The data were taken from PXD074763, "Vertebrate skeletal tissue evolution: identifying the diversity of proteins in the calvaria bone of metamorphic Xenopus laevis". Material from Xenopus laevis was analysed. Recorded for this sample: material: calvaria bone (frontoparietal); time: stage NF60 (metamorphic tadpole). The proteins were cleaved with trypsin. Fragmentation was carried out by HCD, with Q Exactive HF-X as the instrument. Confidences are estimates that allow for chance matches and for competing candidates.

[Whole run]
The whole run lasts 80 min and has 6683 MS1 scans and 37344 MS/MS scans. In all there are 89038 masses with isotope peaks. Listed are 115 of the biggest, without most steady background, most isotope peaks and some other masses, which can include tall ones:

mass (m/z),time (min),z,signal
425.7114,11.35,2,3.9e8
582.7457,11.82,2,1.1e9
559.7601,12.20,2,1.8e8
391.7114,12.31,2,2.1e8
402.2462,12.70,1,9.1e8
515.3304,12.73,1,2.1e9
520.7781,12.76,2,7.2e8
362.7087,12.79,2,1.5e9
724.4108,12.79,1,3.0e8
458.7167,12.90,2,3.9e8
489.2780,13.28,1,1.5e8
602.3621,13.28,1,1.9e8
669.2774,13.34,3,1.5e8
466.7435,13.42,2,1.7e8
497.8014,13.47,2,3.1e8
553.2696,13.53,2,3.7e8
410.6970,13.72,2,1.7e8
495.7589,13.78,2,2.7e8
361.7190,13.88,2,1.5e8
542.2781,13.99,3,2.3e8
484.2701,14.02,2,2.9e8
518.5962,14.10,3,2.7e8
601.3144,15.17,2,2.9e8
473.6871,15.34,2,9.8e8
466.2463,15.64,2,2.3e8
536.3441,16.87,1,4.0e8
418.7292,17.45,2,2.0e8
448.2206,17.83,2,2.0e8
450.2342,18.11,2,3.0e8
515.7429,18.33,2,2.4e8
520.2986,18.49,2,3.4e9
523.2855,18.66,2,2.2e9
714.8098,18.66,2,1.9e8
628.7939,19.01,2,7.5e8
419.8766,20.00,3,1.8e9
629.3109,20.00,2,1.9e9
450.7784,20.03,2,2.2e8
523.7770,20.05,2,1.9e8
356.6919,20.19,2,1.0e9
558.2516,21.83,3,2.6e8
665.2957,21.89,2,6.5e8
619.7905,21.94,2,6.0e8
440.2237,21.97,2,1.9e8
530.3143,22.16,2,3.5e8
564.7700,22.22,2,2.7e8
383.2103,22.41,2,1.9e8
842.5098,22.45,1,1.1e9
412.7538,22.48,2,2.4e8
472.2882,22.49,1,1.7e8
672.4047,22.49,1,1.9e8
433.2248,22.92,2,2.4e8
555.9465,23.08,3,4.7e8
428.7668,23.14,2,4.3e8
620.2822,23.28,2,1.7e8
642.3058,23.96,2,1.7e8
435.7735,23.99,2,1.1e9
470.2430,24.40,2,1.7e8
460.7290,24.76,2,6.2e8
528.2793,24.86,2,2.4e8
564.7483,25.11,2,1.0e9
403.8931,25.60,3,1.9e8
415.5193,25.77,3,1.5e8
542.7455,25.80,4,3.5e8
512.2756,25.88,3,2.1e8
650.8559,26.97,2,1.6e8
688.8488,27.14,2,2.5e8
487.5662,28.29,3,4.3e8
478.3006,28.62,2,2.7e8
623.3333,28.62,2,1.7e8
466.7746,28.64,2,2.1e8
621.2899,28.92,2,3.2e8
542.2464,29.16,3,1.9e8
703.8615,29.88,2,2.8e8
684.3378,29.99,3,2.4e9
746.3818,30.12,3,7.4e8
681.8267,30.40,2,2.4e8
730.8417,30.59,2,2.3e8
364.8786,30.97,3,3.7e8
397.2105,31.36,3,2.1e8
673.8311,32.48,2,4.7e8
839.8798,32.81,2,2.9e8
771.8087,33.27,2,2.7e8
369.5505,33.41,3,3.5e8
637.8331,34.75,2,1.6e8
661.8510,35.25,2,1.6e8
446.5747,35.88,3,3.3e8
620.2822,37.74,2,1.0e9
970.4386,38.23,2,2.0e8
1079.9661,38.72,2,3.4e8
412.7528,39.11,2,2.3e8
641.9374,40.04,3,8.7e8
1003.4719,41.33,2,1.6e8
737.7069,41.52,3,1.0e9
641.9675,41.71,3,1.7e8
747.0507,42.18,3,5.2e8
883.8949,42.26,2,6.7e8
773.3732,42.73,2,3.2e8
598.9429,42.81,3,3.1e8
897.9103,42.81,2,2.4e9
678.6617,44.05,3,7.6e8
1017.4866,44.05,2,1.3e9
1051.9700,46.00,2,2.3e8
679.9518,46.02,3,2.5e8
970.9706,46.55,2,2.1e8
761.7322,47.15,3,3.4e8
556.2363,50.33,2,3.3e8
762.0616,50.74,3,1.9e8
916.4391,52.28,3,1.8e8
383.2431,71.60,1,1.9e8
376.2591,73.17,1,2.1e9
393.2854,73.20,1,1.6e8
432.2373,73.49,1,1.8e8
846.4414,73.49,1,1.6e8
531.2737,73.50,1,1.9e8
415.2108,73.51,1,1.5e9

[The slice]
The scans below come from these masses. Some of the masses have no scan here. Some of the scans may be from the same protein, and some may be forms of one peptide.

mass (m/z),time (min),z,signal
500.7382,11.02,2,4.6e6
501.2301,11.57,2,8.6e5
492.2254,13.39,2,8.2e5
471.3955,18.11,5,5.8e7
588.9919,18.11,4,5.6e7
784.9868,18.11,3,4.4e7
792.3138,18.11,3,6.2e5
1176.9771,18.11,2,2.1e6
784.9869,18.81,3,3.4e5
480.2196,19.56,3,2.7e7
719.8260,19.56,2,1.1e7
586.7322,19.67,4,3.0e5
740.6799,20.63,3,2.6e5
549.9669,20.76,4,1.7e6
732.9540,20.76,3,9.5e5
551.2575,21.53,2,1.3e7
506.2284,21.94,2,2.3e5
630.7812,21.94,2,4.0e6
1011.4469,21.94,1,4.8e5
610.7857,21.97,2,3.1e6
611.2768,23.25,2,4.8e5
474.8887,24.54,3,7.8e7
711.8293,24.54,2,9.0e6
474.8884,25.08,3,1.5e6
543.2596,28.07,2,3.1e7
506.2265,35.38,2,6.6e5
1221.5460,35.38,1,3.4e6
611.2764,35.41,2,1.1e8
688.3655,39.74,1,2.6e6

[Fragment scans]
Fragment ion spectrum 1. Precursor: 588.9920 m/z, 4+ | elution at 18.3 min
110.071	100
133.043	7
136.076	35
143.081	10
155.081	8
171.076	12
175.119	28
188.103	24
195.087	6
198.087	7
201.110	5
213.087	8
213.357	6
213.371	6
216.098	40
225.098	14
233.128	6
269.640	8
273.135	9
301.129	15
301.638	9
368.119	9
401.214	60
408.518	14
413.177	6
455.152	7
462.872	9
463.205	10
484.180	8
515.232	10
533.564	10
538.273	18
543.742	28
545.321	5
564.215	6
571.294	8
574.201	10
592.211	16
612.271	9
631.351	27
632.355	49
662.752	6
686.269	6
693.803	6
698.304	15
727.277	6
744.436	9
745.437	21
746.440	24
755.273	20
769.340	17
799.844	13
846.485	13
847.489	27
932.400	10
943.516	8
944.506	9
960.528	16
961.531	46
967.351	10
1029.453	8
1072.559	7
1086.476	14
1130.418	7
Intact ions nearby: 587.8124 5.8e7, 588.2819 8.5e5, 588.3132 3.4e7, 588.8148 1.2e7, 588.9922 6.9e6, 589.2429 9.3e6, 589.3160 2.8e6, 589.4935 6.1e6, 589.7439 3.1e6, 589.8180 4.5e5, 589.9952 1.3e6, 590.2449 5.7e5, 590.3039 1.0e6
Annotation:
110.07  Imm-H
133.04  Imm-C(cam)
136.08  Imm-Y
155.08  GP internal
175.12  y1
195.09  HG internal
201.11  y3^2
213.09  PD internal
225.10  HS internal
269.64  y4^2
273.14  HY-CO internal
301.13  HY internal
368.12  b3
401.21  y3
408.52  y10^3
455.15  b4
462.87  y11^3
463.21  y11^3 iso1
484.18  b8^2
515.23  y8^2
533.56  y13^3
538.27  y4
543.74  y9^2
564.22  a5
574.20  b5-H2O
592.21  b5
612.27  y10^2
662.75  b11^2
693.80  y11^2
698.30  y5
727.28  a6
755.27  b6
769.34  y6
799.84  y13^2
932.40  y7
967.35  b8
1029.45  y8
1086.48  y9
1130.42  b9
Candidate sequences:
  DDHSHYPDYHGPYAC[+57.0215]HPER (prob. 0.99)

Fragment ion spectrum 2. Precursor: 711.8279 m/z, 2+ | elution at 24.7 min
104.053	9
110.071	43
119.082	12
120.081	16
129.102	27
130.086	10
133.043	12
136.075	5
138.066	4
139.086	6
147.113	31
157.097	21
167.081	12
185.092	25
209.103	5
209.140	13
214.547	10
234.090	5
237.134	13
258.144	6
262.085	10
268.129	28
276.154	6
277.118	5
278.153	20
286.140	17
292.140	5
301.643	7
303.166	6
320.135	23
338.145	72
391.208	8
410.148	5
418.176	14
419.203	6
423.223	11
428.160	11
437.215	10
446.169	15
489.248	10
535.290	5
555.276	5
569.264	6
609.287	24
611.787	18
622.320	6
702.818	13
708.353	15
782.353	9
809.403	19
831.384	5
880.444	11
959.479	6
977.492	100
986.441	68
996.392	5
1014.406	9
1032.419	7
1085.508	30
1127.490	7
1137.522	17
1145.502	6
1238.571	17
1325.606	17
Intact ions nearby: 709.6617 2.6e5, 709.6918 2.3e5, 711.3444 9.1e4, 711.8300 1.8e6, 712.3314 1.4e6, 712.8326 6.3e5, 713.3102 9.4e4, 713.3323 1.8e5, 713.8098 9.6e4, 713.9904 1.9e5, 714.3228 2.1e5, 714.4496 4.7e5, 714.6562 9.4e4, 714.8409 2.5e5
Annotation:
104.05  Imm-M
110.07  Imm-H
120.08  Imm-F
129.10  y1-H2O
130.09  y1-NH3
133.04  Imm-C(cam)
147.11  y1
157.10  VG internal
209.10  AH internal
209.14  HV-CO internal
237.13  HV internal
258.14  GSI internal
278.15  y2
320.14  b3-H2O
338.15  b3
419.20  b4-H2O
437.22  b4
535.29  y5
611.79  y11^2
622.32  y6
702.82  p-H2O^2
782.35  y7
986.44  y9
1014.41  b10-H2O
1032.42  b10
1085.51  y10
1127.49  b11-H2O
1145.50  b11
Candidate sequences:
  EAHVGFC[+57.0215]SGSIMK (prob. 0.99)

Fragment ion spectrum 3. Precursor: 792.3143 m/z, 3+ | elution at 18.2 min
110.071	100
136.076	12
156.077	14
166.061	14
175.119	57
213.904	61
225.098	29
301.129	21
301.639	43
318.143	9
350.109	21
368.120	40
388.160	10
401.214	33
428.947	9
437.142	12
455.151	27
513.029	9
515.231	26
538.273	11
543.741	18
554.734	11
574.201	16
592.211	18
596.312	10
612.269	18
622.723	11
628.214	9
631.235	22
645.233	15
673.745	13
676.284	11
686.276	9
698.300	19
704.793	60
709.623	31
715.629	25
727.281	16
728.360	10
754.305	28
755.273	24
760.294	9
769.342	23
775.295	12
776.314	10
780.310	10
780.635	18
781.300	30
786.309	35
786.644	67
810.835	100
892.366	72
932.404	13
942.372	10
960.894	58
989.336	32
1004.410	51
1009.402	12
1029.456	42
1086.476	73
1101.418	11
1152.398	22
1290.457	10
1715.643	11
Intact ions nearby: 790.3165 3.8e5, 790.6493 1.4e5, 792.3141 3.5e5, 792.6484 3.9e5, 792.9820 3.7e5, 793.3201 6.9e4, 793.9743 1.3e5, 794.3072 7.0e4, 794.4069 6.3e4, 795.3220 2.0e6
Against scan 1, this peptide measures about 21.98 Da heavier. Shared peaks include that scan's y5, y6, y7, y8, y8^2, y9, y9^2 and y10^2. Shifted by that mass, divided by the ion's charge: that scan's b8 to 989.34, b9 to 1152.40, b11^2 to 673.75, y13^2 to 810.84.
Annotation:
110.07  Imm-H
136.08  Imm-Y
175.12  y1
225.10  HS internal
301.13  HY internal
318.14  GPY internal
350.11  b3-H2O
368.12  b3
388.16  SHY internal
401.21  y3
437.14  b4-H2O
455.15  b4
515.23  y8^2
538.27  y4
543.74  y9^2
574.20  b5-H2O
592.21  b5
612.27  y10^2
645.23  b10^2
673.75  b11^2
698.30  y5
715.63  y17^3
727.28  a6
755.27  b6
769.34  y6
786.31  p-H2O^3
786.64  p-NH3^3
810.84  y13^2
892.37  y14^2
932.40  y7
960.89  y15^2
989.34  b8
1004.41  y16^2
1029.46  y8
1086.48  y9
1152.40  b9
Candidate sequences:
  DDHSHYPDYHGPYAC[+57.0215]HPER plus a sodium ion in place of a proton (+21.982 Da), site not determined (prob. 0.90)

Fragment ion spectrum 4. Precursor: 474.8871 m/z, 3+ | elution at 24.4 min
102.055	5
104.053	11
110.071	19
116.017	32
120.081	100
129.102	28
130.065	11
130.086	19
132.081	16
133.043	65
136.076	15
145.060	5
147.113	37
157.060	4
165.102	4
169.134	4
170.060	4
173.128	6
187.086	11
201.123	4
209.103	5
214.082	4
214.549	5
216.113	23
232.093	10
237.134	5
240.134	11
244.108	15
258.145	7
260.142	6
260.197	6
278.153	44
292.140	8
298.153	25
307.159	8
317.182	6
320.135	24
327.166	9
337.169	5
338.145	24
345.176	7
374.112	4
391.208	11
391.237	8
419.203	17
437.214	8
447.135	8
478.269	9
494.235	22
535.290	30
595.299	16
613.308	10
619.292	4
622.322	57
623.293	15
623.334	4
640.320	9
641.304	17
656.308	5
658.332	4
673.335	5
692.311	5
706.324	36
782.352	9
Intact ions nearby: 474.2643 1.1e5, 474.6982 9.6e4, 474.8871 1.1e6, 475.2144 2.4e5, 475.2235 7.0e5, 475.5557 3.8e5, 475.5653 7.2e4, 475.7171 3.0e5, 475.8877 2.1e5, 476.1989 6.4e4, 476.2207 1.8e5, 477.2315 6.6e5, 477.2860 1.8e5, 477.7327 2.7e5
The same neutral mass as scan 2, in a different charge state and at about the same time. The peaks in common include scan 2's b3, b4, y1, y2, y5, y6 and y7.
Annotation:
102.06  a1
104.05  Imm-M
110.07  Imm-H
120.08  Imm-F
129.10  y1-H2O
130.09  y1-NH3
133.04  Imm-C(cam)
145.06  SG internal
147.11  y1
173.13  SI-CO internal
201.12  SI internal
209.10  AH internal
214.08  SGS-H2O internal
232.09  SGS internal
237.13  HV internal
240.13  GSI-H2O internal
258.15  GSI internal
260.14  y2-H2O
278.15  y2
320.14  b3-H2O
338.15  b3
345.18  SGSI internal
391.24  y3
419.20  b4-H2O
437.21  b4
478.27  y4
494.24  b5
535.29  y5
613.31  a6
622.32  y6
623.29  b6-H2O
641.30  b6
782.35  y7
Candidate sequences:
  EAHVGFC[+57.0215]SGSIMK (prob. 0.99)

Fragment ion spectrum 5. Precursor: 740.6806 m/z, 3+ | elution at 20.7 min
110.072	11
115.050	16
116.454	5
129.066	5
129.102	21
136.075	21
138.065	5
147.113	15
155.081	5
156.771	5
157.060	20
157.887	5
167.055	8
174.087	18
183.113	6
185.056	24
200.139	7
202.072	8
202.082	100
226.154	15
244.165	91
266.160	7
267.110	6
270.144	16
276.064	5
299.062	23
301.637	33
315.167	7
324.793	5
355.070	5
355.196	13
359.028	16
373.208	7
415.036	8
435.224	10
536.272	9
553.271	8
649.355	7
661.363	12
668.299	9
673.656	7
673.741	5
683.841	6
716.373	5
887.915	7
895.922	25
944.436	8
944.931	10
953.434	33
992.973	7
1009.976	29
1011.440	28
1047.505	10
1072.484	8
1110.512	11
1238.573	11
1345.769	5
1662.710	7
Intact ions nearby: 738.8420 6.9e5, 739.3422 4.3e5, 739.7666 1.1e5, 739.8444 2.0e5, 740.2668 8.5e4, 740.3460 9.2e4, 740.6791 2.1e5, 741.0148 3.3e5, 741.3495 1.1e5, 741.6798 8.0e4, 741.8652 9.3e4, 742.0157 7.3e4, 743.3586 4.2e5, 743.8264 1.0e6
Annotation:
110.07  Imm-H
129.10  y1-H2O
136.08  Imm-Y
147.11  y1
174.09  a2
185.06  b2-NH3
202.08  b2
226.15  y2-H2O
244.17  y2
266.16  HK internal
267.11  EH internal
276.06  C[+57.0215]D internal
315.17  b3
355.20  y3-H2O
373.21  y3
536.27  y4
649.36  y5
673.66  y17^3
683.84  y11^2
895.92  y15^2
944.44  y16-H2O^2
944.93  y16-NH3^2
953.43  y16^2
1009.98  y17^2
1011.44  y8
1110.51  b10
1238.57  y10
Candidate sequences:
  SNLDGTEHKQVSC[+57.0215]DIYEPK (prob. 0.99)

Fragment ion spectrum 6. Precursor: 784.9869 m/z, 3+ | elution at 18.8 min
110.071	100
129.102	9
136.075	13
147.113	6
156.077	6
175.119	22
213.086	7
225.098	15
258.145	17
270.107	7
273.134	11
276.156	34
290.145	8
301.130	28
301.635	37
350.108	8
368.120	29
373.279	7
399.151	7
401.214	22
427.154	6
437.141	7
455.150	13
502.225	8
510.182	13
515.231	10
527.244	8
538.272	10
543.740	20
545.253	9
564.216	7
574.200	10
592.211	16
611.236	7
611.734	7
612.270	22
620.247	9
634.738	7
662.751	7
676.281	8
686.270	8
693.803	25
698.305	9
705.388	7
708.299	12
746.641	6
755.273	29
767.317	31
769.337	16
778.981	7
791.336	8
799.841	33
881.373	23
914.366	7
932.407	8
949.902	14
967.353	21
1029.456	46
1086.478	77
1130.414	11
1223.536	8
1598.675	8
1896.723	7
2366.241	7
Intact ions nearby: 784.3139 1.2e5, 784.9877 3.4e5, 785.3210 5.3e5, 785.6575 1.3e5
Same neutral mass as scan 1, in a different charge state. The peaks in common include that scan's y7, y8, y8^2, y9, y9^2, y10^2, y11^2 and y13^2.
Annotation:
110.07  Imm-H
136.08  Imm-Y
175.12  y1
213.09  PD internal
225.10  HS internal
273.13  HY-CO internal
301.13  HY internal
350.11  b3-H2O
368.12  b3
401.21  y3
427.15  a4
437.14  b4-H2O
455.15  b4
515.23  y8^2
538.27  y4
543.74  y9^2
564.22  a5
574.20  b5-H2O
592.21  b5
612.27  y10^2
662.75  b11^2
693.80  y11^2
698.31  y5
708.30  y17^3
746.64  y18^3
755.27  b6
769.34  y6
778.98  p-H2O^3
791.34  y13-NH3^2
799.84  y13^2
881.37  y14^2
932.41  y7
949.90  y15^2
967.35  b8
1029.46  y8
1086.48  y9
1130.41  b9
1223.54  y10
1598.68  y13
Candidate sequences:
  DDHSHYPDYHGPYAC[+57.0215]HPER (prob. 0.99)

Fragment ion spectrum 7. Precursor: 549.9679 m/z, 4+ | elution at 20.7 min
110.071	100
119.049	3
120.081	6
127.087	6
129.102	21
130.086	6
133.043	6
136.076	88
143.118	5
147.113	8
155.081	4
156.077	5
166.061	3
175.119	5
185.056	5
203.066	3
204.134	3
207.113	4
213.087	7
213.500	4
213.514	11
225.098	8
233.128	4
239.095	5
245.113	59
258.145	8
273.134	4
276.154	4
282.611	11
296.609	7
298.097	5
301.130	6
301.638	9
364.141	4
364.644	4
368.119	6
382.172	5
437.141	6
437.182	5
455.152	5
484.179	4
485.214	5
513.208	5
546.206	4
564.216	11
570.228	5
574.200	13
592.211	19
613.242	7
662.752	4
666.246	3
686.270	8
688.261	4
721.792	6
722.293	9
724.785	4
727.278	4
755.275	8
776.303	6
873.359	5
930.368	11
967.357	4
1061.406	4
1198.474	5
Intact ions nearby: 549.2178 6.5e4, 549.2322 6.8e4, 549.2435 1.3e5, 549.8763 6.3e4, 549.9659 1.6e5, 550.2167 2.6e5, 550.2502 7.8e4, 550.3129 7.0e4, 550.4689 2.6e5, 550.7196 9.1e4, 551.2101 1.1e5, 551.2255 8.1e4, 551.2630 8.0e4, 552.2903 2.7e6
Relative to scan 6, the neutral mass is about 156.10 Da lighter. The peaks in common include scan 6's b3, b4, b5, b6, b8 and b11^2. Moved by the same mass: scan 6's y3 to 245.11 (y2 here), y4 to 382.17 (y3 here), y6 to 613.24 (y5 here), y7 to 776.30 (y6 here), y8 to 873.36 (y7 here).
Annotation:
110.07  Imm-H
127.09  GP-CO internal
133.04  Imm-C(cam)
136.08  Imm-Y
155.08  GP internal
203.07  a2
213.09  PD internal
225.10  HS internal
245.11  y2
273.13  HY-CO internal
296.61  b5^2
298.10  C[+57.0215]H internal
301.13  HY internal
368.12  b3
382.17  y3
437.14  b4-H2O
437.18  y7^2
455.15  b4
484.18  b8^2
485.21  SHYP internal
513.21  HYPD internal
564.22  a5
570.23  PDYHG internal
574.20  b5-H2O
592.21  b5
613.24  y5
662.75  b11^2
721.79  y12^2
722.29  y12^2 iso1
727.28  a6
755.28  b6
776.30  y6
873.36  y7
930.37  y8
967.36  b8
Candidate sequences:
  DDHSHYPDYHGPYAC[+57.0215]HPE (prob. 0.99)

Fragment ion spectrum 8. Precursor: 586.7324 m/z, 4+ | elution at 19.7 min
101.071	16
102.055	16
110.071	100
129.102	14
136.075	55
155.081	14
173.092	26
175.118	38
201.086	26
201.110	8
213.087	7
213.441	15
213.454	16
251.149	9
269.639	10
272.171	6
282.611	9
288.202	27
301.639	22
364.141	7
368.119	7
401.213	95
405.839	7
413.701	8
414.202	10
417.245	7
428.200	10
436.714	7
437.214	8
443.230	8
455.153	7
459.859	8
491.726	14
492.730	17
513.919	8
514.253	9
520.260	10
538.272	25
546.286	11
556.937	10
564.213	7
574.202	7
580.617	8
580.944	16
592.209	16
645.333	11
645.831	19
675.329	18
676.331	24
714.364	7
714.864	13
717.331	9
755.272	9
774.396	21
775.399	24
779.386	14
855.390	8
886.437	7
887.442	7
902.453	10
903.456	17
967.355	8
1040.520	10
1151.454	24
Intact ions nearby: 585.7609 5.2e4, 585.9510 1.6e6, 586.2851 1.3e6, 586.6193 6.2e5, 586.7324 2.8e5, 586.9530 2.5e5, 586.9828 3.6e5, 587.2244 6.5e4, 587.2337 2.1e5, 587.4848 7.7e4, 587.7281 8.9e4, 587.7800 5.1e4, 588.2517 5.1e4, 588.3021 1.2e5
Annotation:
102.06  Imm-E
110.07  Imm-H
136.08  Imm-Y
175.12  y1
201.11  y3^2
269.64  y4^2
368.12  b3
401.21  y3
455.15  b4
459.86  y11^3
520.26  y4-H2O
538.27  y4
564.21  a5
574.20  b5-H2O
592.21  b5
755.27  b6
967.36  b8
Candidate sequences:
  DDHSHYPDYHGPYAC[+47.9847]HPER (prob. 0.35)

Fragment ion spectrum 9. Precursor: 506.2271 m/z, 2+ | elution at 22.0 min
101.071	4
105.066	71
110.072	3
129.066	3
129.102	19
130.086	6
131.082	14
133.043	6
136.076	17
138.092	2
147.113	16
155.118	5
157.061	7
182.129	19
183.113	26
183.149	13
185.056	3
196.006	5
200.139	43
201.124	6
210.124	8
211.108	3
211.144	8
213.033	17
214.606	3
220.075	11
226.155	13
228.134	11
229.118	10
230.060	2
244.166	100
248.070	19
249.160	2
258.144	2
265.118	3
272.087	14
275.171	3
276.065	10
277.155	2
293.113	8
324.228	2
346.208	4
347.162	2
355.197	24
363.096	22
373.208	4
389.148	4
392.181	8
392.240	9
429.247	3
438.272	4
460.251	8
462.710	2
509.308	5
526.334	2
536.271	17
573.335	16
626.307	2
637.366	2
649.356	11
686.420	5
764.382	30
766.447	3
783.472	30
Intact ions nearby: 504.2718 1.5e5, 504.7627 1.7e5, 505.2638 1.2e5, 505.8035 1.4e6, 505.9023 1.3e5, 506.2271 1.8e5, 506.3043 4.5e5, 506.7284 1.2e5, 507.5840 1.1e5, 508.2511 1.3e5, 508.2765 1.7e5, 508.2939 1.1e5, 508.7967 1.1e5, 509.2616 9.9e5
Against scan 5, the neutral mass is about 1208.58 Da lighter. The peaks in common include that scan's y1, y2, y3, y4 and y5.
Annotation:
129.10  y1-H2O
130.09  y1-NH3
133.04  Imm-C(cam)
136.08  Imm-Y
147.11  y1
220.08  a2
226.16  y2-H2O
230.06  b2-H2O
244.17  y2
248.07  b2
355.20  y3-H2O
363.10  b3
373.21  y3
389.15  C[+57.0215]DI internal
392.18  DIY internal
462.71  y7^2
536.27  y4
649.36  y5
764.38  y6
Candidate sequences:
  SC[+57.0215]DIYEPK (prob. 0.99)

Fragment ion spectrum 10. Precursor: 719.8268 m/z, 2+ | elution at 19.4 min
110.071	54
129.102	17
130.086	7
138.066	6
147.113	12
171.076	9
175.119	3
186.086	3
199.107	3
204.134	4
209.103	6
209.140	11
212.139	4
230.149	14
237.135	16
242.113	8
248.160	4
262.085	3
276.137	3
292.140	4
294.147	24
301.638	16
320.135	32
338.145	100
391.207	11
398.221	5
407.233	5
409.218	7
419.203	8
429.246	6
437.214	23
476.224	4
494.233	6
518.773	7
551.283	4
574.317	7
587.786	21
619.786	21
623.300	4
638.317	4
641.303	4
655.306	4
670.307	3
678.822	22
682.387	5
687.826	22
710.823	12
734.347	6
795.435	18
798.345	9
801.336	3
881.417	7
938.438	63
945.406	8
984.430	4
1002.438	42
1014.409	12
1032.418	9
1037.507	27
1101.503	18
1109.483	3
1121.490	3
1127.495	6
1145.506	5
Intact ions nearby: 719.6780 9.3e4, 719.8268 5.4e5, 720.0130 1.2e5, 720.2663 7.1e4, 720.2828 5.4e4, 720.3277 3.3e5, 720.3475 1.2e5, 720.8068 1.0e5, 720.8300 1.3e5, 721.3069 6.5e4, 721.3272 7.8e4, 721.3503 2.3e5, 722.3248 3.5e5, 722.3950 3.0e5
Against scan 2, the neutral mass is about 16.00 Da heavier. The peaks in common include that scan's b3, b4, b10, b11 and y1. Moved by the same mass: that scan's y2 to 294.15, y5 to 551.28, y6 to 638.32, y7 to 798.35, y9 to 1002.44.
Annotation:
110.07  Imm-H
129.10  y1-H2O
130.09  y1-NH3
147.11  y1
209.10  AH internal
209.14  HV-CO internal
230.15  y2-CH4SO
237.14  HV internal
276.14  y2-H2O
294.15  y2
320.14  b3-H2O
338.15  b3
407.23  y3
409.22  a4
419.20  b4-H2O
437.21  b4
476.22  b5-H2O
494.23  b5
551.28  y5
574.32  y6-CH4SO
587.79  y11-CH4SO^2
619.79  y11^2
623.30  b6-H2O
638.32  y6
641.30  b6
655.31  y12^2
687.83  p-CH4SO^2
710.82  p-H2O^2
734.35  y7-CH4SO
798.35  y7
801.34  b7
881.42  y8-CH4SO
938.44  y9-CH4SO
984.43  y9-H2O
1002.44  y9
1014.41  b10-H2O
1032.42  b10
1037.51  y10-CH4SO
1101.50  y10
1127.50  b11-H2O
1145.51  b11
Candidate sequences:
  EAHVGFC[+57.0215]SGSIM[+15.9949]K (prob. 0.99)

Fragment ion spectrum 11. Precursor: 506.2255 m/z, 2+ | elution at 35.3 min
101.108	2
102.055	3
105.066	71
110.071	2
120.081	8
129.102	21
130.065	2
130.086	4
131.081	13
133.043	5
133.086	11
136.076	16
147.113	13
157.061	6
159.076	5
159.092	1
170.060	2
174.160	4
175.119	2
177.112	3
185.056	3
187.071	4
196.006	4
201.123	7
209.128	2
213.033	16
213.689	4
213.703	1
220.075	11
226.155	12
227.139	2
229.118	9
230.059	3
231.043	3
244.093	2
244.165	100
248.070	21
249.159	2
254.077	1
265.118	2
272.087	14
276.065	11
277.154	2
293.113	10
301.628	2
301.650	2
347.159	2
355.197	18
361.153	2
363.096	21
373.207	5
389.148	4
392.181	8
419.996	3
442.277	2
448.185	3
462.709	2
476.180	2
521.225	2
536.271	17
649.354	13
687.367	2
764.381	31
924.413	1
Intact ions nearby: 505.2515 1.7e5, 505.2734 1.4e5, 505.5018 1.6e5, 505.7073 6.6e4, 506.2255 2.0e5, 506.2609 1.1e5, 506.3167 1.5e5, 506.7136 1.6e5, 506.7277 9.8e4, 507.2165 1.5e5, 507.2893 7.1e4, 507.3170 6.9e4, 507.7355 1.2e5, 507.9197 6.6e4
The same precursor as scan 9, but 13 min later. Shared peaks include scan 9's b3, y1, y2, y3, y4, y5, y6 and y7^2.
Annotation:
101.11  Imm-K
102.06  Imm-E
129.10  y1-H2O
130.09  y1-NH3
133.04  Imm-C(cam)
136.08  Imm-Y
147.11  y1
201.12  DI-CO internal
220.08  a2
226.16  y2-H2O
227.14  y2-NH3
229.12  DI internal
230.06  b2-H2O
244.17  y2
248.07  b2
249.16  IY-CO internal
265.12  YE-CO internal
276.07  C[+57.0215]D internal
277.15  IY internal
293.11  YE internal
355.20  y3-H2O
363.10  b3
373.21  y3
389.15  C[+57.0215]DI internal
392.18  DIY internal
448.19  a4
462.71  y7^2
476.18  b4
521.23  DIYE internal
536.27  y4
649.35  y5
764.38  y6
924.41  y7
Candidate sequences:
  SC[+57.0215]DIYEPK (prob. 0.99)

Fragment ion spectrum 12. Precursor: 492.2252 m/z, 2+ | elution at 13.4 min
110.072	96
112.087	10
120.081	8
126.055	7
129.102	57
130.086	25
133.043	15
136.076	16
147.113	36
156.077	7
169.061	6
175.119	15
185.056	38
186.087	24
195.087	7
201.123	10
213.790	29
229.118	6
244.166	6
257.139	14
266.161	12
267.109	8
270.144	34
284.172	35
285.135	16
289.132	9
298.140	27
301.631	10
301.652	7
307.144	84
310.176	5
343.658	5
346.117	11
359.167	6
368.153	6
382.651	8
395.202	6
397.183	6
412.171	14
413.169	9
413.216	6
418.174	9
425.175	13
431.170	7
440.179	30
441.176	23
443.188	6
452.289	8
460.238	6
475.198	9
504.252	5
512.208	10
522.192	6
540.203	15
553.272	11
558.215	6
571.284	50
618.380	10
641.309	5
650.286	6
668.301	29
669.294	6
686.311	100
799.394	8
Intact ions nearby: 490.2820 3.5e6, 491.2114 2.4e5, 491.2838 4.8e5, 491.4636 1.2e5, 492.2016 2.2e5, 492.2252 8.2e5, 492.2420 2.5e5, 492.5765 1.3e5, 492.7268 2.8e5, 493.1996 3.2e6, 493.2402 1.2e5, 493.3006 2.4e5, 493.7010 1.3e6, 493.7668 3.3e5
Annotation:
110.07  Imm-H
129.10  y1-H2O
130.09  y1-NH3
147.11  y1
185.06  b2
201.12  LD-CO internal
229.12  LD internal
266.16  y2-H2O
267.11  EH internal
270.14  a3
284.17  y2
298.14  b3
343.66  y6^2
395.20  y3-H2O
413.17  b4
413.22  y3
425.18  GTEH internal
553.27  y5-H2O
571.28  y5
668.30  y6-H2O
686.31  y6
799.39  y7
Candidate sequences:
  SN[-17.0265]LDGTEHK (prob. 0.75)

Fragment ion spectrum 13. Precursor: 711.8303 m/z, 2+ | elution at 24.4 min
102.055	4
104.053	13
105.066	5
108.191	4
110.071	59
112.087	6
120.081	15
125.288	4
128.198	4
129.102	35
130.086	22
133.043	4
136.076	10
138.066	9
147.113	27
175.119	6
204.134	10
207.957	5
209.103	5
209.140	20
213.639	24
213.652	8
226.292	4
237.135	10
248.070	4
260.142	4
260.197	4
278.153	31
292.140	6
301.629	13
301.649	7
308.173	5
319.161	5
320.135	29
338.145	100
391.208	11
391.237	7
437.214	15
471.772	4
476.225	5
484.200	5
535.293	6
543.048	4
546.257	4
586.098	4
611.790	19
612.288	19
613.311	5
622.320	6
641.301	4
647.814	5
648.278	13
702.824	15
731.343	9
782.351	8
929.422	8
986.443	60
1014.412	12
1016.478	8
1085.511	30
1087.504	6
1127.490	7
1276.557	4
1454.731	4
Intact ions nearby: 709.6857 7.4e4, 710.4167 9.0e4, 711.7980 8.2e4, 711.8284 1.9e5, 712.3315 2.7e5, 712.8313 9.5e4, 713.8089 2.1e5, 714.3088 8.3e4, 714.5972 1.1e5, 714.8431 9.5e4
The same precursor as scan 2 and at about the same time. The peaks in common include that scan's y1, y2, y5, y6, y7, y9, y10 and y11^2.
Annotation:
102.06  a1
104.05  Imm-M
110.07  Imm-H
120.08  Imm-F
129.10  y1-H2O
130.09  y1-NH3
133.04  Imm-C(cam)
147.11  y1
209.10  AH internal
209.14  HV-CO internal
237.14  HV internal
248.07  C[+57.0215]S internal
260.14  y2-H2O
278.15  y2
308.17  AHV internal
320.14  b3-H2O
338.15  b3
391.24  y3
437.21  b4
476.23  b5-H2O
535.29  y5
611.79  y11^2
612.29  y11^2 iso1
613.31  a6
622.32  y6
641.30  b6
702.82  p-H2O^2
782.35  y7
929.42  y8
986.44  y9
1014.41  b10-H2O
1085.51  y10
1127.49  b11-H2O
Candidate sequences:
  EAHVGFC[+57.0215]SGSIMK (prob. 0.99)

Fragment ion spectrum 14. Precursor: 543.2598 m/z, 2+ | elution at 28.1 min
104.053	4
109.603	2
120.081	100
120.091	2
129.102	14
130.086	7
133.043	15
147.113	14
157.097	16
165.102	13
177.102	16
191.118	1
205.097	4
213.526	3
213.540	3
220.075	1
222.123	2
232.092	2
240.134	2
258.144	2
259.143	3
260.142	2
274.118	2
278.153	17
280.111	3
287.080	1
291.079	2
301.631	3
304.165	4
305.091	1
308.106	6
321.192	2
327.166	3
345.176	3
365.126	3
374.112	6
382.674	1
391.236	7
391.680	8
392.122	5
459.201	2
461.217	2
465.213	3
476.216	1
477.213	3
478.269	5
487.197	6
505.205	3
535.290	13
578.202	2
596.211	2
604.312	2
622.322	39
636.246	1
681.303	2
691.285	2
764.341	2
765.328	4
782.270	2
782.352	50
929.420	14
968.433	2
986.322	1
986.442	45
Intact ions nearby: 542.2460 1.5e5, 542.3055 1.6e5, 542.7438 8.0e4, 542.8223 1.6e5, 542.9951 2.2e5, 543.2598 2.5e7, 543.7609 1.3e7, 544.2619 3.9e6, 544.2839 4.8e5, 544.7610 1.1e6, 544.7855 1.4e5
Relative to scan 4, this peptide measures about 337.13 Da lighter. Shared peaks include scan 4's y1, y2, y3, y4, y5, y6 and y7. Shifted by that mass: scan 4's b5 to 157.10 (b2 here), b6 to 304.17 (b3 here).
Annotation:
104.05  Imm-M
120.08  Imm-F
129.10  a2
130.09  y1-NH3
133.04  Imm-C(cam)
147.11  y1
157.10  b2
177.10  GF-CO internal
205.10  GF internal
232.09  SGS internal
240.13  GSI-H2O internal
258.14  GSI internal
259.14  y5-H2O^2
260.14  y2-H2O
278.15  y2
280.11  FC[+57.0215]-CO internal
287.08  C[+57.0215]SG-H2O internal
304.17  b3
305.09  C[+57.0215]SG internal
308.11  FC[+57.0215] internal
345.18  SGSI internal
365.13  GFC[+57.0215] internal
382.67  y7-H2O^2
391.24  y3
391.68  y7^2
392.12  C[+57.0215]SGS internal
465.21  y8^2
478.27  y4
535.29  y5
604.31  y6-H2O
622.32  y6
764.34  y7-H2O
765.33  y7-NH3
782.35  y7
929.42  y8
968.43  y9-H2O
986.44  y9
Candidate sequences:
  VGFC[+57.0215]SGSIMK (prob. 0.99)

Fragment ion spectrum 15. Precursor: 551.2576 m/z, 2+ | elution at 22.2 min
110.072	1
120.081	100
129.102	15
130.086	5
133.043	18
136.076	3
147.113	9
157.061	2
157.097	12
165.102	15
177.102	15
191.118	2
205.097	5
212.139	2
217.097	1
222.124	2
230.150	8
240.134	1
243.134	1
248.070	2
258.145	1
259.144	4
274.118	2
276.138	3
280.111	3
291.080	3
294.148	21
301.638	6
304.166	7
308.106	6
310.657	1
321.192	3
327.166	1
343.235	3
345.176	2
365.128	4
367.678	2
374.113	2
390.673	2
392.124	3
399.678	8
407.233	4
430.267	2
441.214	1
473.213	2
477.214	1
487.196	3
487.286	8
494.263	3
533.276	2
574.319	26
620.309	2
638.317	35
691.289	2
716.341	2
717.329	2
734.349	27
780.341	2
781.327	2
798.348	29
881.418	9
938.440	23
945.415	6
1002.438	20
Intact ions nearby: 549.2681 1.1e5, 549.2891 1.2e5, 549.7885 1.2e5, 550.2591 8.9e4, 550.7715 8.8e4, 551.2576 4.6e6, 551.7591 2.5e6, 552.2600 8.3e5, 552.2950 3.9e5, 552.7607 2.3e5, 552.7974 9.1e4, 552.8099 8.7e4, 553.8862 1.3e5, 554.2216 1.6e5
Against scan 14, the neutral mass is about 16.00 Da heavier. The peaks in common include scan 14's b2, b3 and y1. Moved by the same mass: scan 14's y2 to 294.15, y3 to 407.23, y4 to 494.26, y6 to 638.32, y7 to 798.35.
Annotation:
120.08  Imm-F
129.10  a2
130.09  y1-NH3
133.04  Imm-C(cam)
147.11  y1
157.10  b2
177.10  GF-CO internal
205.10  GF internal
230.15  y2-CH4SO
240.13  GSI-H2O internal
248.07  C[+57.0215]S internal
258.15  GSI internal
276.14  y2-H2O
280.11  FC[+57.0215]-CO internal
294.15  y2
304.17  b3
308.11  FC[+57.0215] internal
310.66  y6-H2O^2
343.24  y3-CH4SO
345.18  SGSI internal
365.13  GFC[+57.0215] internal
367.68  y7-CH4SO^2
390.67  y7-H2O^2
392.12  C[+57.0215]SGS internal
399.68  y7^2
407.23  y3
430.27  y4-CH4SO
441.21  y8-CH4SO^2
473.21  y8^2
487.29  y5-CH4SO
494.26  y4
533.28  y5-H2O
574.32  y6-CH4SO
620.31  y6-H2O
638.32  y6
734.35  y7-CH4SO
780.34  y7-H2O
781.33  y7-NH3
798.35  y7
881.42  y8-CH4SO
938.44  y9-CH4SO
945.42  y8
1002.44  y9
Candidate sequences:
  VGFC[+57.0215]SGSIM[+15.9949]K (prob. 0.99)

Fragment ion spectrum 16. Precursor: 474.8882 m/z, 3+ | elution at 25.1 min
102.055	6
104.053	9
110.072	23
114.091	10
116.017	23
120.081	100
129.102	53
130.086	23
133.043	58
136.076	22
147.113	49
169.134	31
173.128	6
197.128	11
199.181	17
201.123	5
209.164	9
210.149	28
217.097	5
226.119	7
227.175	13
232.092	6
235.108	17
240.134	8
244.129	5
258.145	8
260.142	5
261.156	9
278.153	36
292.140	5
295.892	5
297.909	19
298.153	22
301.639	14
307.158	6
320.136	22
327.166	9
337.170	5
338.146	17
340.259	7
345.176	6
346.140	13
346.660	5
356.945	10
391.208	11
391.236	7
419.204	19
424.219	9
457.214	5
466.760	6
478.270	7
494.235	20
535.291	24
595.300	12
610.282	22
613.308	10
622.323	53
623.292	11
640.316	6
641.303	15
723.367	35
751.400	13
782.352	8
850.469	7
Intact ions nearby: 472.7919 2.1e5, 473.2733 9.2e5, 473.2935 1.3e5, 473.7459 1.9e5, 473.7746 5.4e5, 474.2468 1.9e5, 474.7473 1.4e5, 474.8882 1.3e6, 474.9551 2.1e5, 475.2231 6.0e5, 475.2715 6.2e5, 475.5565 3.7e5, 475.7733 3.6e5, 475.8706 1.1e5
Same neutral mass as scan 2, in a different charge state and at about the same time. Recurring here: scan 2's b3, y1, y2, y5, y6 and y7.
Annotation:
102.06  a1
104.05  Imm-M
110.07  Imm-H
120.08  Imm-F
129.10  y1-H2O
130.09  y1-NH3
133.04  Imm-C(cam)
147.11  y1
173.13  SI-CO internal
201.12  SI internal
232.09  SGS internal
240.13  GSI-H2O internal
258.15  GSI internal
260.14  y2-H2O
278.15  y2
320.14  b3-H2O
338.15  b3
345.18  SGSI internal
391.24  y3
419.20  b4-H2O
478.27  y4
494.24  b5
535.29  y5
613.31  a6
622.32  y6
623.29  b6-H2O
641.30  b6
782.35  y7
Candidate sequences:
  EAHVGFC[+57.0215]SGSIMK (prob. 0.99)

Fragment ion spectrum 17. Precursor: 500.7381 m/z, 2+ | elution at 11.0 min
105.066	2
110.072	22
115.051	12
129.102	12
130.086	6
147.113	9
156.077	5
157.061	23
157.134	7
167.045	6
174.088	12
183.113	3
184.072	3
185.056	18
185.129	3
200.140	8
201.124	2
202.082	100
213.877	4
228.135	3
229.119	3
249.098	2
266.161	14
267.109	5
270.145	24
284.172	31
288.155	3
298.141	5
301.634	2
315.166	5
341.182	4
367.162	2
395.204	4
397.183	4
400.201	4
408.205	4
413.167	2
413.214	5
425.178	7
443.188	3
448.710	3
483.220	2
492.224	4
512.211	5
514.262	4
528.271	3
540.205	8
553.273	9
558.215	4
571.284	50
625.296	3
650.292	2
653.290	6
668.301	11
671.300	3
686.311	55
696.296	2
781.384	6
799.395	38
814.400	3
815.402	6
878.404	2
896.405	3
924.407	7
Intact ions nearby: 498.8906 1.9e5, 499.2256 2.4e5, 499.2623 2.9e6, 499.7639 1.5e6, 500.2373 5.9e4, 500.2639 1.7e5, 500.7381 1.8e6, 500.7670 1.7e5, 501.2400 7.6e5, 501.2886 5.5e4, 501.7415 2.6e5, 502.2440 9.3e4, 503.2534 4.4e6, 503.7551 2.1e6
Relative to scan 5, this peptide measures about 1219.56 Da lighter. Shared peaks include that scan's b2, b3 and y1. Shifted by that mass, divided by the ion's charge: that scan's y17^2 to 400.20 (y7^2 here).
Annotation:
110.07  Imm-H
129.10  y1-H2O
130.09  y1-NH3
147.11  y1
174.09  a2
184.07  b2-H2O
185.06  b2-NH3
200.14  NL-CO internal
201.12  LD-CO internal
202.08  b2
228.14  NL internal
229.12  LD internal
249.10  EH-H2O internal
266.16  y2-H2O
267.11  EH internal
284.17  y2
298.14  b3-NH3
315.17  b3
395.20  y3-H2O
400.20  y7^2
413.17  b4-NH3
413.21  y3
425.18  GTEH internal
448.71  y8-NH3^2
492.22  p-NH3^2
514.26  y4
553.27  y5-H2O
571.28  y5
668.30  y6-H2O
686.31  y6
781.38  y7-H2O
799.40  y7
896.41  y8-NH3
Candidate sequences:
  SNLDGTEHK (prob. 0.99)

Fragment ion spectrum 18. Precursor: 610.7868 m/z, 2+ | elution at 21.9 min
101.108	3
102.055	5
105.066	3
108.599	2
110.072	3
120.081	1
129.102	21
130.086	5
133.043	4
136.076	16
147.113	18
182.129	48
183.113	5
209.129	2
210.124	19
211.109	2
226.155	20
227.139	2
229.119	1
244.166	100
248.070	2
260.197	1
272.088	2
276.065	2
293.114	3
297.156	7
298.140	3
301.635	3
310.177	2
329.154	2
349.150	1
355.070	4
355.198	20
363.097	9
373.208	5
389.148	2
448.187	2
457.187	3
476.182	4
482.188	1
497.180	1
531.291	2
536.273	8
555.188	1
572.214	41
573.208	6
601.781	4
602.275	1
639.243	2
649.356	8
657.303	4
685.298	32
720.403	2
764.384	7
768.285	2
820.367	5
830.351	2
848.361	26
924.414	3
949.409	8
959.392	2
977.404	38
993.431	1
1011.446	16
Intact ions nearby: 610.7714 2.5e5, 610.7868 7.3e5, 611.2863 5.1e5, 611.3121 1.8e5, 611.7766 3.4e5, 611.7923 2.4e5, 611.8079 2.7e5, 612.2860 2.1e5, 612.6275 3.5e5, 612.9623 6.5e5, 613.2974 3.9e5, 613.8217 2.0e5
Annotation: nothing assigned
Candidate sequences: unidentified

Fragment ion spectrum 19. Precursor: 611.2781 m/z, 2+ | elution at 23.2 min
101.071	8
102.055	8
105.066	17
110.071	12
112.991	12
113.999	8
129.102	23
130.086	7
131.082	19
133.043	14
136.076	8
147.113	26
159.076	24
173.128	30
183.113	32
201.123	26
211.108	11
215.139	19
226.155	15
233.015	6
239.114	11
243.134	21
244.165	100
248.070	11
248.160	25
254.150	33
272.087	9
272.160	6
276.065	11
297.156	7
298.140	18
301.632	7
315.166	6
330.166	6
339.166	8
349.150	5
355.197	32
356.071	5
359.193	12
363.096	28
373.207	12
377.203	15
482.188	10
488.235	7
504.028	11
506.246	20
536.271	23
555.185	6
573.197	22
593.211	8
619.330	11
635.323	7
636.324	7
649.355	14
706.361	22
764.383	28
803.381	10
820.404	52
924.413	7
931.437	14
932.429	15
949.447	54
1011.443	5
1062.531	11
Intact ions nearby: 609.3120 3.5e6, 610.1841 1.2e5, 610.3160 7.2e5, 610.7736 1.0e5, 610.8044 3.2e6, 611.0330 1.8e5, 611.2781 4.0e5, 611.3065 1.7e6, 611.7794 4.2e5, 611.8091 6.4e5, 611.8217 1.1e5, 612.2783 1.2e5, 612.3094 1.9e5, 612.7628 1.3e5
Compared with scan 9, this peptide measures about 210.10 Da heavier. Shared peaks include scan 9's y1, y2, y3, y4, y5 and y6. Moved by the same mass: scan 9's b3 to 573.20 (b5 here).
Annotation:
101.07  Imm-Q
102.06  Imm-E
129.10  y1-H2O
130.09  y1-NH3
133.04  Imm-C(cam)
136.08  Imm-Y
147.11  y1
183.11  a2
211.11  b2
226.16  y2-H2O
244.17  y2
298.14  b3
355.20  y3-H2O
363.10  SC[+57.0215]D internal
373.21  y3
536.27  y4
555.19  b5-H2O
573.20  b5
649.36  y5
764.38  y6
924.41  y7
1011.44  y8
Candidate sequences:
  [-17.0265]-QVSC[+57.0215]DIYEPK (prob. 0.99)

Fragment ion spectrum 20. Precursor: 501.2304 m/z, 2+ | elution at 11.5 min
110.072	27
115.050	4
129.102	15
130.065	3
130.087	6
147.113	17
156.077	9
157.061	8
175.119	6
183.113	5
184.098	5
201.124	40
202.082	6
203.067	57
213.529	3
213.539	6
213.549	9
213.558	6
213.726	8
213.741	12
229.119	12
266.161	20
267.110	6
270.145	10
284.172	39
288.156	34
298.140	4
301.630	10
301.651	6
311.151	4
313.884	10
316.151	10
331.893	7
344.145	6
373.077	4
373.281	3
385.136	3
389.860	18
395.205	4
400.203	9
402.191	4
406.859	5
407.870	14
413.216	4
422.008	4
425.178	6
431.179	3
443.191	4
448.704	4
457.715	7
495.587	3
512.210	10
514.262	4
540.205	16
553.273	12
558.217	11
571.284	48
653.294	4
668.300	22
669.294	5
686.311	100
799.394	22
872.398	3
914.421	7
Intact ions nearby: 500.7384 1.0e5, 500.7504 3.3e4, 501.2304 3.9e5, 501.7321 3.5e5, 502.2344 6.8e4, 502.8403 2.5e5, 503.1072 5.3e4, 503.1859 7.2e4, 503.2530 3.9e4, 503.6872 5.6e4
Compared with scan 17, this peptide measures about 0.98 Da heavier. Recurring here: that scan's y1, y2, y3, y4, y5, y6, y7 and y7^2. Moved by the same mass: that scan's b2 to 203.07, b3 to 316.15.
Annotation:
110.07  Imm-H
129.10  y1-H2O
130.09  y1-NH3
147.11  y1
201.12  N[+0.9840]L-CO internal
203.07  b2
229.12  N[+0.9840]L internal
266.16  y2-H2O
267.11  EH internal
284.17  y2
288.16  a3
298.14  b3-H2O
316.15  b3
344.15  N[+0.9840]LD internal
395.21  y3-H2O
400.20  y7^2
413.22  y3
425.18  GTEH internal
431.18  b4
457.72  y8^2
514.26  y4
553.27  y5-H2O
571.28  y5
668.30  y6-H2O
686.31  y6
799.39  y7
914.42  y8
Candidate sequences:
  SN[+0.9840]LDGTEHK (prob. 0.99)

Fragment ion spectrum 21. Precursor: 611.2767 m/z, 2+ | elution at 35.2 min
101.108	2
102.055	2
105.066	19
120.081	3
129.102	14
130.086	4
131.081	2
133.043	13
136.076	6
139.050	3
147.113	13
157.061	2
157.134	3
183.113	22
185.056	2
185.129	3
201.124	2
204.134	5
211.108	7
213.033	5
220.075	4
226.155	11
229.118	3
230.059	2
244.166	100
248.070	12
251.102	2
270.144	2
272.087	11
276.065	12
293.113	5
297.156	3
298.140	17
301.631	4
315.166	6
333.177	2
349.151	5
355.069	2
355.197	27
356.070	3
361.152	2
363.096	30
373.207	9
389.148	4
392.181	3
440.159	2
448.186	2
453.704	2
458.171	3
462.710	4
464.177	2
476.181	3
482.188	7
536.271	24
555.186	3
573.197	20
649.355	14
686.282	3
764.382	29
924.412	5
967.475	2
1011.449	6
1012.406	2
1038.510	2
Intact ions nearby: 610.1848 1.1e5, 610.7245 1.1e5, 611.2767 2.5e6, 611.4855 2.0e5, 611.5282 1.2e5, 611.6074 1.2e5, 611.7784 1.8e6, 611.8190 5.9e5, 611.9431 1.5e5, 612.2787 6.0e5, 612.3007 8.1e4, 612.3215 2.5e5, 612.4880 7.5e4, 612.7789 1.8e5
Same precursor as scan 19, but 12 min later. The peaks in common include that scan's y1, y2, y3, y4, y5, y6, y7 and y8.
Annotation:
101.11  Imm-K
102.06  Imm-E
129.10  y1-H2O
130.09  y1-NH3
133.04  Imm-C(cam)
136.08  Imm-Y
147.11  y1
183.11  a2
201.12  DI-CO internal
211.11  b2
220.08  SC[+57.0215]-CO internal
226.16  y2-H2O
229.12  DI internal
230.06  SC[+57.0215]-H2O internal
244.17  y2
248.07  SC[+57.0215] internal
270.14  a3
276.07  C[+57.0215]D internal
293.11  YE internal
298.14  b3
355.20  y3-H2O
363.10  SC[+57.0215]D internal
373.21  y3
389.15  C[+57.0215]DI internal
392.18  DIY internal
440.16  b4-H2O
453.70  y7-H2O^2
458.17  b4
462.71  y7^2
476.18  SC[+57.0215]DI internal
536.27  y4
555.19  b5-H2O
573.20  b5
649.36  y5
686.28  b6
764.38  y6
924.41  y7
1011.45  y8
Candidate sequences:
  [-17.0265]-QVSC[+57.0215]DIYEPK (prob. 0.99)

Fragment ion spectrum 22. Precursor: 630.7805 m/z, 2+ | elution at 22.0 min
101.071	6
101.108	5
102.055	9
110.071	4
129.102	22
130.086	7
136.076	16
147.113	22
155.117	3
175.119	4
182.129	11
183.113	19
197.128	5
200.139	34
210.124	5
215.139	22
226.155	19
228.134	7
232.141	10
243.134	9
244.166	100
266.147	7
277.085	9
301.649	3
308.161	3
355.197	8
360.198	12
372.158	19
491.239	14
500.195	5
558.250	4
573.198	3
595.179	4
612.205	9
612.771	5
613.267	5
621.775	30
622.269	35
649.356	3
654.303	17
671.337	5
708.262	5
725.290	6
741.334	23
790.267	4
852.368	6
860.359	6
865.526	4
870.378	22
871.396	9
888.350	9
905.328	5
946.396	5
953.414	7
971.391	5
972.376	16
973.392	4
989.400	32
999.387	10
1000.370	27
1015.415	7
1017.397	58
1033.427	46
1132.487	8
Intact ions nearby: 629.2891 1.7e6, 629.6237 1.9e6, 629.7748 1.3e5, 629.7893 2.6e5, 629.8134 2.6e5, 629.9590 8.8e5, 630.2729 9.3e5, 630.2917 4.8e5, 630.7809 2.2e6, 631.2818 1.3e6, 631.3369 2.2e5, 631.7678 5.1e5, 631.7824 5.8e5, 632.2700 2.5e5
Relative to scan 19, this peptide measures about 39.00 Da heavier. Shared peaks include that scan's y1, y2 and y5. Shifted by that mass: that scan's b5 to 612.21.
Annotation:
101.07  a1
101.11  Imm-K
102.06  Imm-E
129.10  y1-H2O
130.09  y1-NH3
136.08  Imm-Y
147.11  y1
200.14  a2
210.12  b2-H2O
226.16  y2-H2O
228.13  b2
244.17  y2
355.20  y3-H2O
595.18  b5-NH3
612.21  b5
621.78  p-H2O^2
622.27  p-NH3^2
649.36  y5
708.26  b6-NH3
725.29  b6
860.36  a7
888.35  b7
946.40  y7
989.40  a8
999.39  b8-H2O
1000.37  b8-NH3
1015.42  y8-H2O
1017.40  b8
1033.43  y8
1132.49  y9
Candidate sequences:
  QVSC[+57.0215]DIYEPK + a sodium ion in place of a proton (+21.982 Da) (site open) (prob. 0.90)

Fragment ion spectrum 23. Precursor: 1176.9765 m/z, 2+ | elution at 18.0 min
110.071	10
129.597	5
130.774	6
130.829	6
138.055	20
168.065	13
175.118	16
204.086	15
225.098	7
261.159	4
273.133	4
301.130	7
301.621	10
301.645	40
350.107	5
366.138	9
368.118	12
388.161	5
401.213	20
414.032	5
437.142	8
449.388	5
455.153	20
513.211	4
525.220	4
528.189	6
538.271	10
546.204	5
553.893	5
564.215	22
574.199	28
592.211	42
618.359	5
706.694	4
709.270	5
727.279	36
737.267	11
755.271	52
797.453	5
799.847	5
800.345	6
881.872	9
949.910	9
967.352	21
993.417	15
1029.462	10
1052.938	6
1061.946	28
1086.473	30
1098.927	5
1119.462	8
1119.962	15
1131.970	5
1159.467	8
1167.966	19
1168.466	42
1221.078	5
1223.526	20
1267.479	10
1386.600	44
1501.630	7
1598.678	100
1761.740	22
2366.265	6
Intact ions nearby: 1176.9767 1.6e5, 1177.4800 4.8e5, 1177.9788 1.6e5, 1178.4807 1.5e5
The same neutral mass as scan 6, in a different charge state. Recurring here: that scan's y3, y4, y8, y9, y10, y13, y13^2 and y15^2.
Annotation:
110.07  Imm-H
175.12  y1
225.10  HS internal
273.13  HY-CO internal
301.13  HY internal
350.11  b3-H2O
368.12  b3
388.16  SHY internal
401.21  y3
437.14  b4-H2O
455.15  b4
513.21  HYPD internal
525.22  HSHY internal
538.27  y4
564.22  a5
574.20  b5-H2O
592.21  b5
727.28  a6
737.27  b6-H2O
755.27  b6
799.85  y13^2
800.35  y13^2 iso1
949.91  y15^2
967.35  b8
993.42  y16^2
1029.46  y8
1052.94  y17-H2O^2
1061.95  y17^2
1086.47  y9
1119.46  y18^2
1119.96  y18^2 iso1
1167.97  p-H2O^2
1168.47  p-NH3^2
1223.53  y10
1267.48  b10
1386.60  y11
1501.63  y12
1598.68  y13
1761.74  y14
Candidate sequences:
  DDHSHYPDYHGPYAC[+57.0215]HPER (prob. 0.99)

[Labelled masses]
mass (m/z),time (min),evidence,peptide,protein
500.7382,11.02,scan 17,SNLDGTEHK,hrg.L
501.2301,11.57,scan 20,SN[+0.9840]LDGTEHK,hrg.L
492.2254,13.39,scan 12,SN[-17.0265]LDGTEHK (uncertain),"hrg.L, if the peptide is right"
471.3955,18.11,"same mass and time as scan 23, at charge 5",DDHSHYPDYHGPYAC[+57.0215]HPER,hrg.L
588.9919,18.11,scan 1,DDHSHYPDYHGPYAC[+57.0215]HPER,hrg.L
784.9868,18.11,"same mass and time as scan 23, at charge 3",DDHSHYPDYHGPYAC[+57.0215]HPER,hrg.L
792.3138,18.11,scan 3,"DDHSHYPDYHGPYAC[+57.0215]HPER, carrying a sodium ion in place of a proton (+21.982 Da) at an undetermined site",hrg.L
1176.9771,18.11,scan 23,DDHSHYPDYHGPYAC[+57.0215]HPER,hrg.L
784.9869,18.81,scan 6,DDHSHYPDYHGPYAC[+57.0215]HPER,hrg.L
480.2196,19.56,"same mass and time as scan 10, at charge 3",EAHVGFC[+57.0215]SGSIM[+15.9949]K,hrg.L
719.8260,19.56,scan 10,EAHVGFC[+57.0215]SGSIM[+15.9949]K,hrg.L
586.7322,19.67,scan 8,DDHSHYPDYHGPYAC[+47.9847]HPER (only a guess),"hrg.L, if the peptide is right"
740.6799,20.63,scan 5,SNLDGTEHKQVSC[+57.0215]DIYEPK,hrg.L
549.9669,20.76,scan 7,DDHSHYPDYHGPYAC[+57.0215]HPE,hrg.L
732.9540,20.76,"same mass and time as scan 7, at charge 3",DDHSHYPDYHGPYAC[+57.0215]HPE,hrg.L
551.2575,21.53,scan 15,VGFC[+57.0215]SGSIM[+15.9949]K,hrg.L
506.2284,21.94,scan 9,SC[+57.0215]DIYEPK,hrg.L
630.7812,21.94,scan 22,"QVSC[+57.0215]DIYEPK and a sodium ion in place of a proton (+21.982 Da), position not fixed by the fragments",hrg.L
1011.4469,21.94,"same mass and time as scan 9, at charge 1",SC[+57.0215]DIYEPK,hrg.L
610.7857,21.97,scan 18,unlabelled,-
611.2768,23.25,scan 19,[-17.0265]-QVSC[+57.0215]DIYEPK,hrg.L
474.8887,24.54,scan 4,EAHVGFC[+57.0215]SGSIMK,hrg.L
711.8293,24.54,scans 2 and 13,EAHVGFC[+57.0215]SGSIMK,hrg.L
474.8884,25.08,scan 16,EAHVGFC[+57.0215]SGSIMK,hrg.L
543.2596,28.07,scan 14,VGFC[+57.0215]SGSIMK,hrg.L
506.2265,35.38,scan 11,SC[+57.0215]DIYEPK,hrg.L
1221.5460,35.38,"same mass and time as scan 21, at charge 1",[-17.0265]-QVSC[+57.0215]DIYEPK,hrg.L
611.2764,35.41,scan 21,[-17.0265]-QVSC[+57.0215]DIYEPK,hrg.L
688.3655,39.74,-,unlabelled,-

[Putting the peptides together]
- Scans 1, 2, 3, 4, 5, 6, 7, 9, 10, 11, 13, 14, 15, 16, 17, 19, 20, 21, 22 and 23: 8 peptides of Fetuin-B (hrg.L, A0A1L8G9Z5). These scans cover residues 232-282 of its 454 residues. Scans 8 and 12 may belong here too.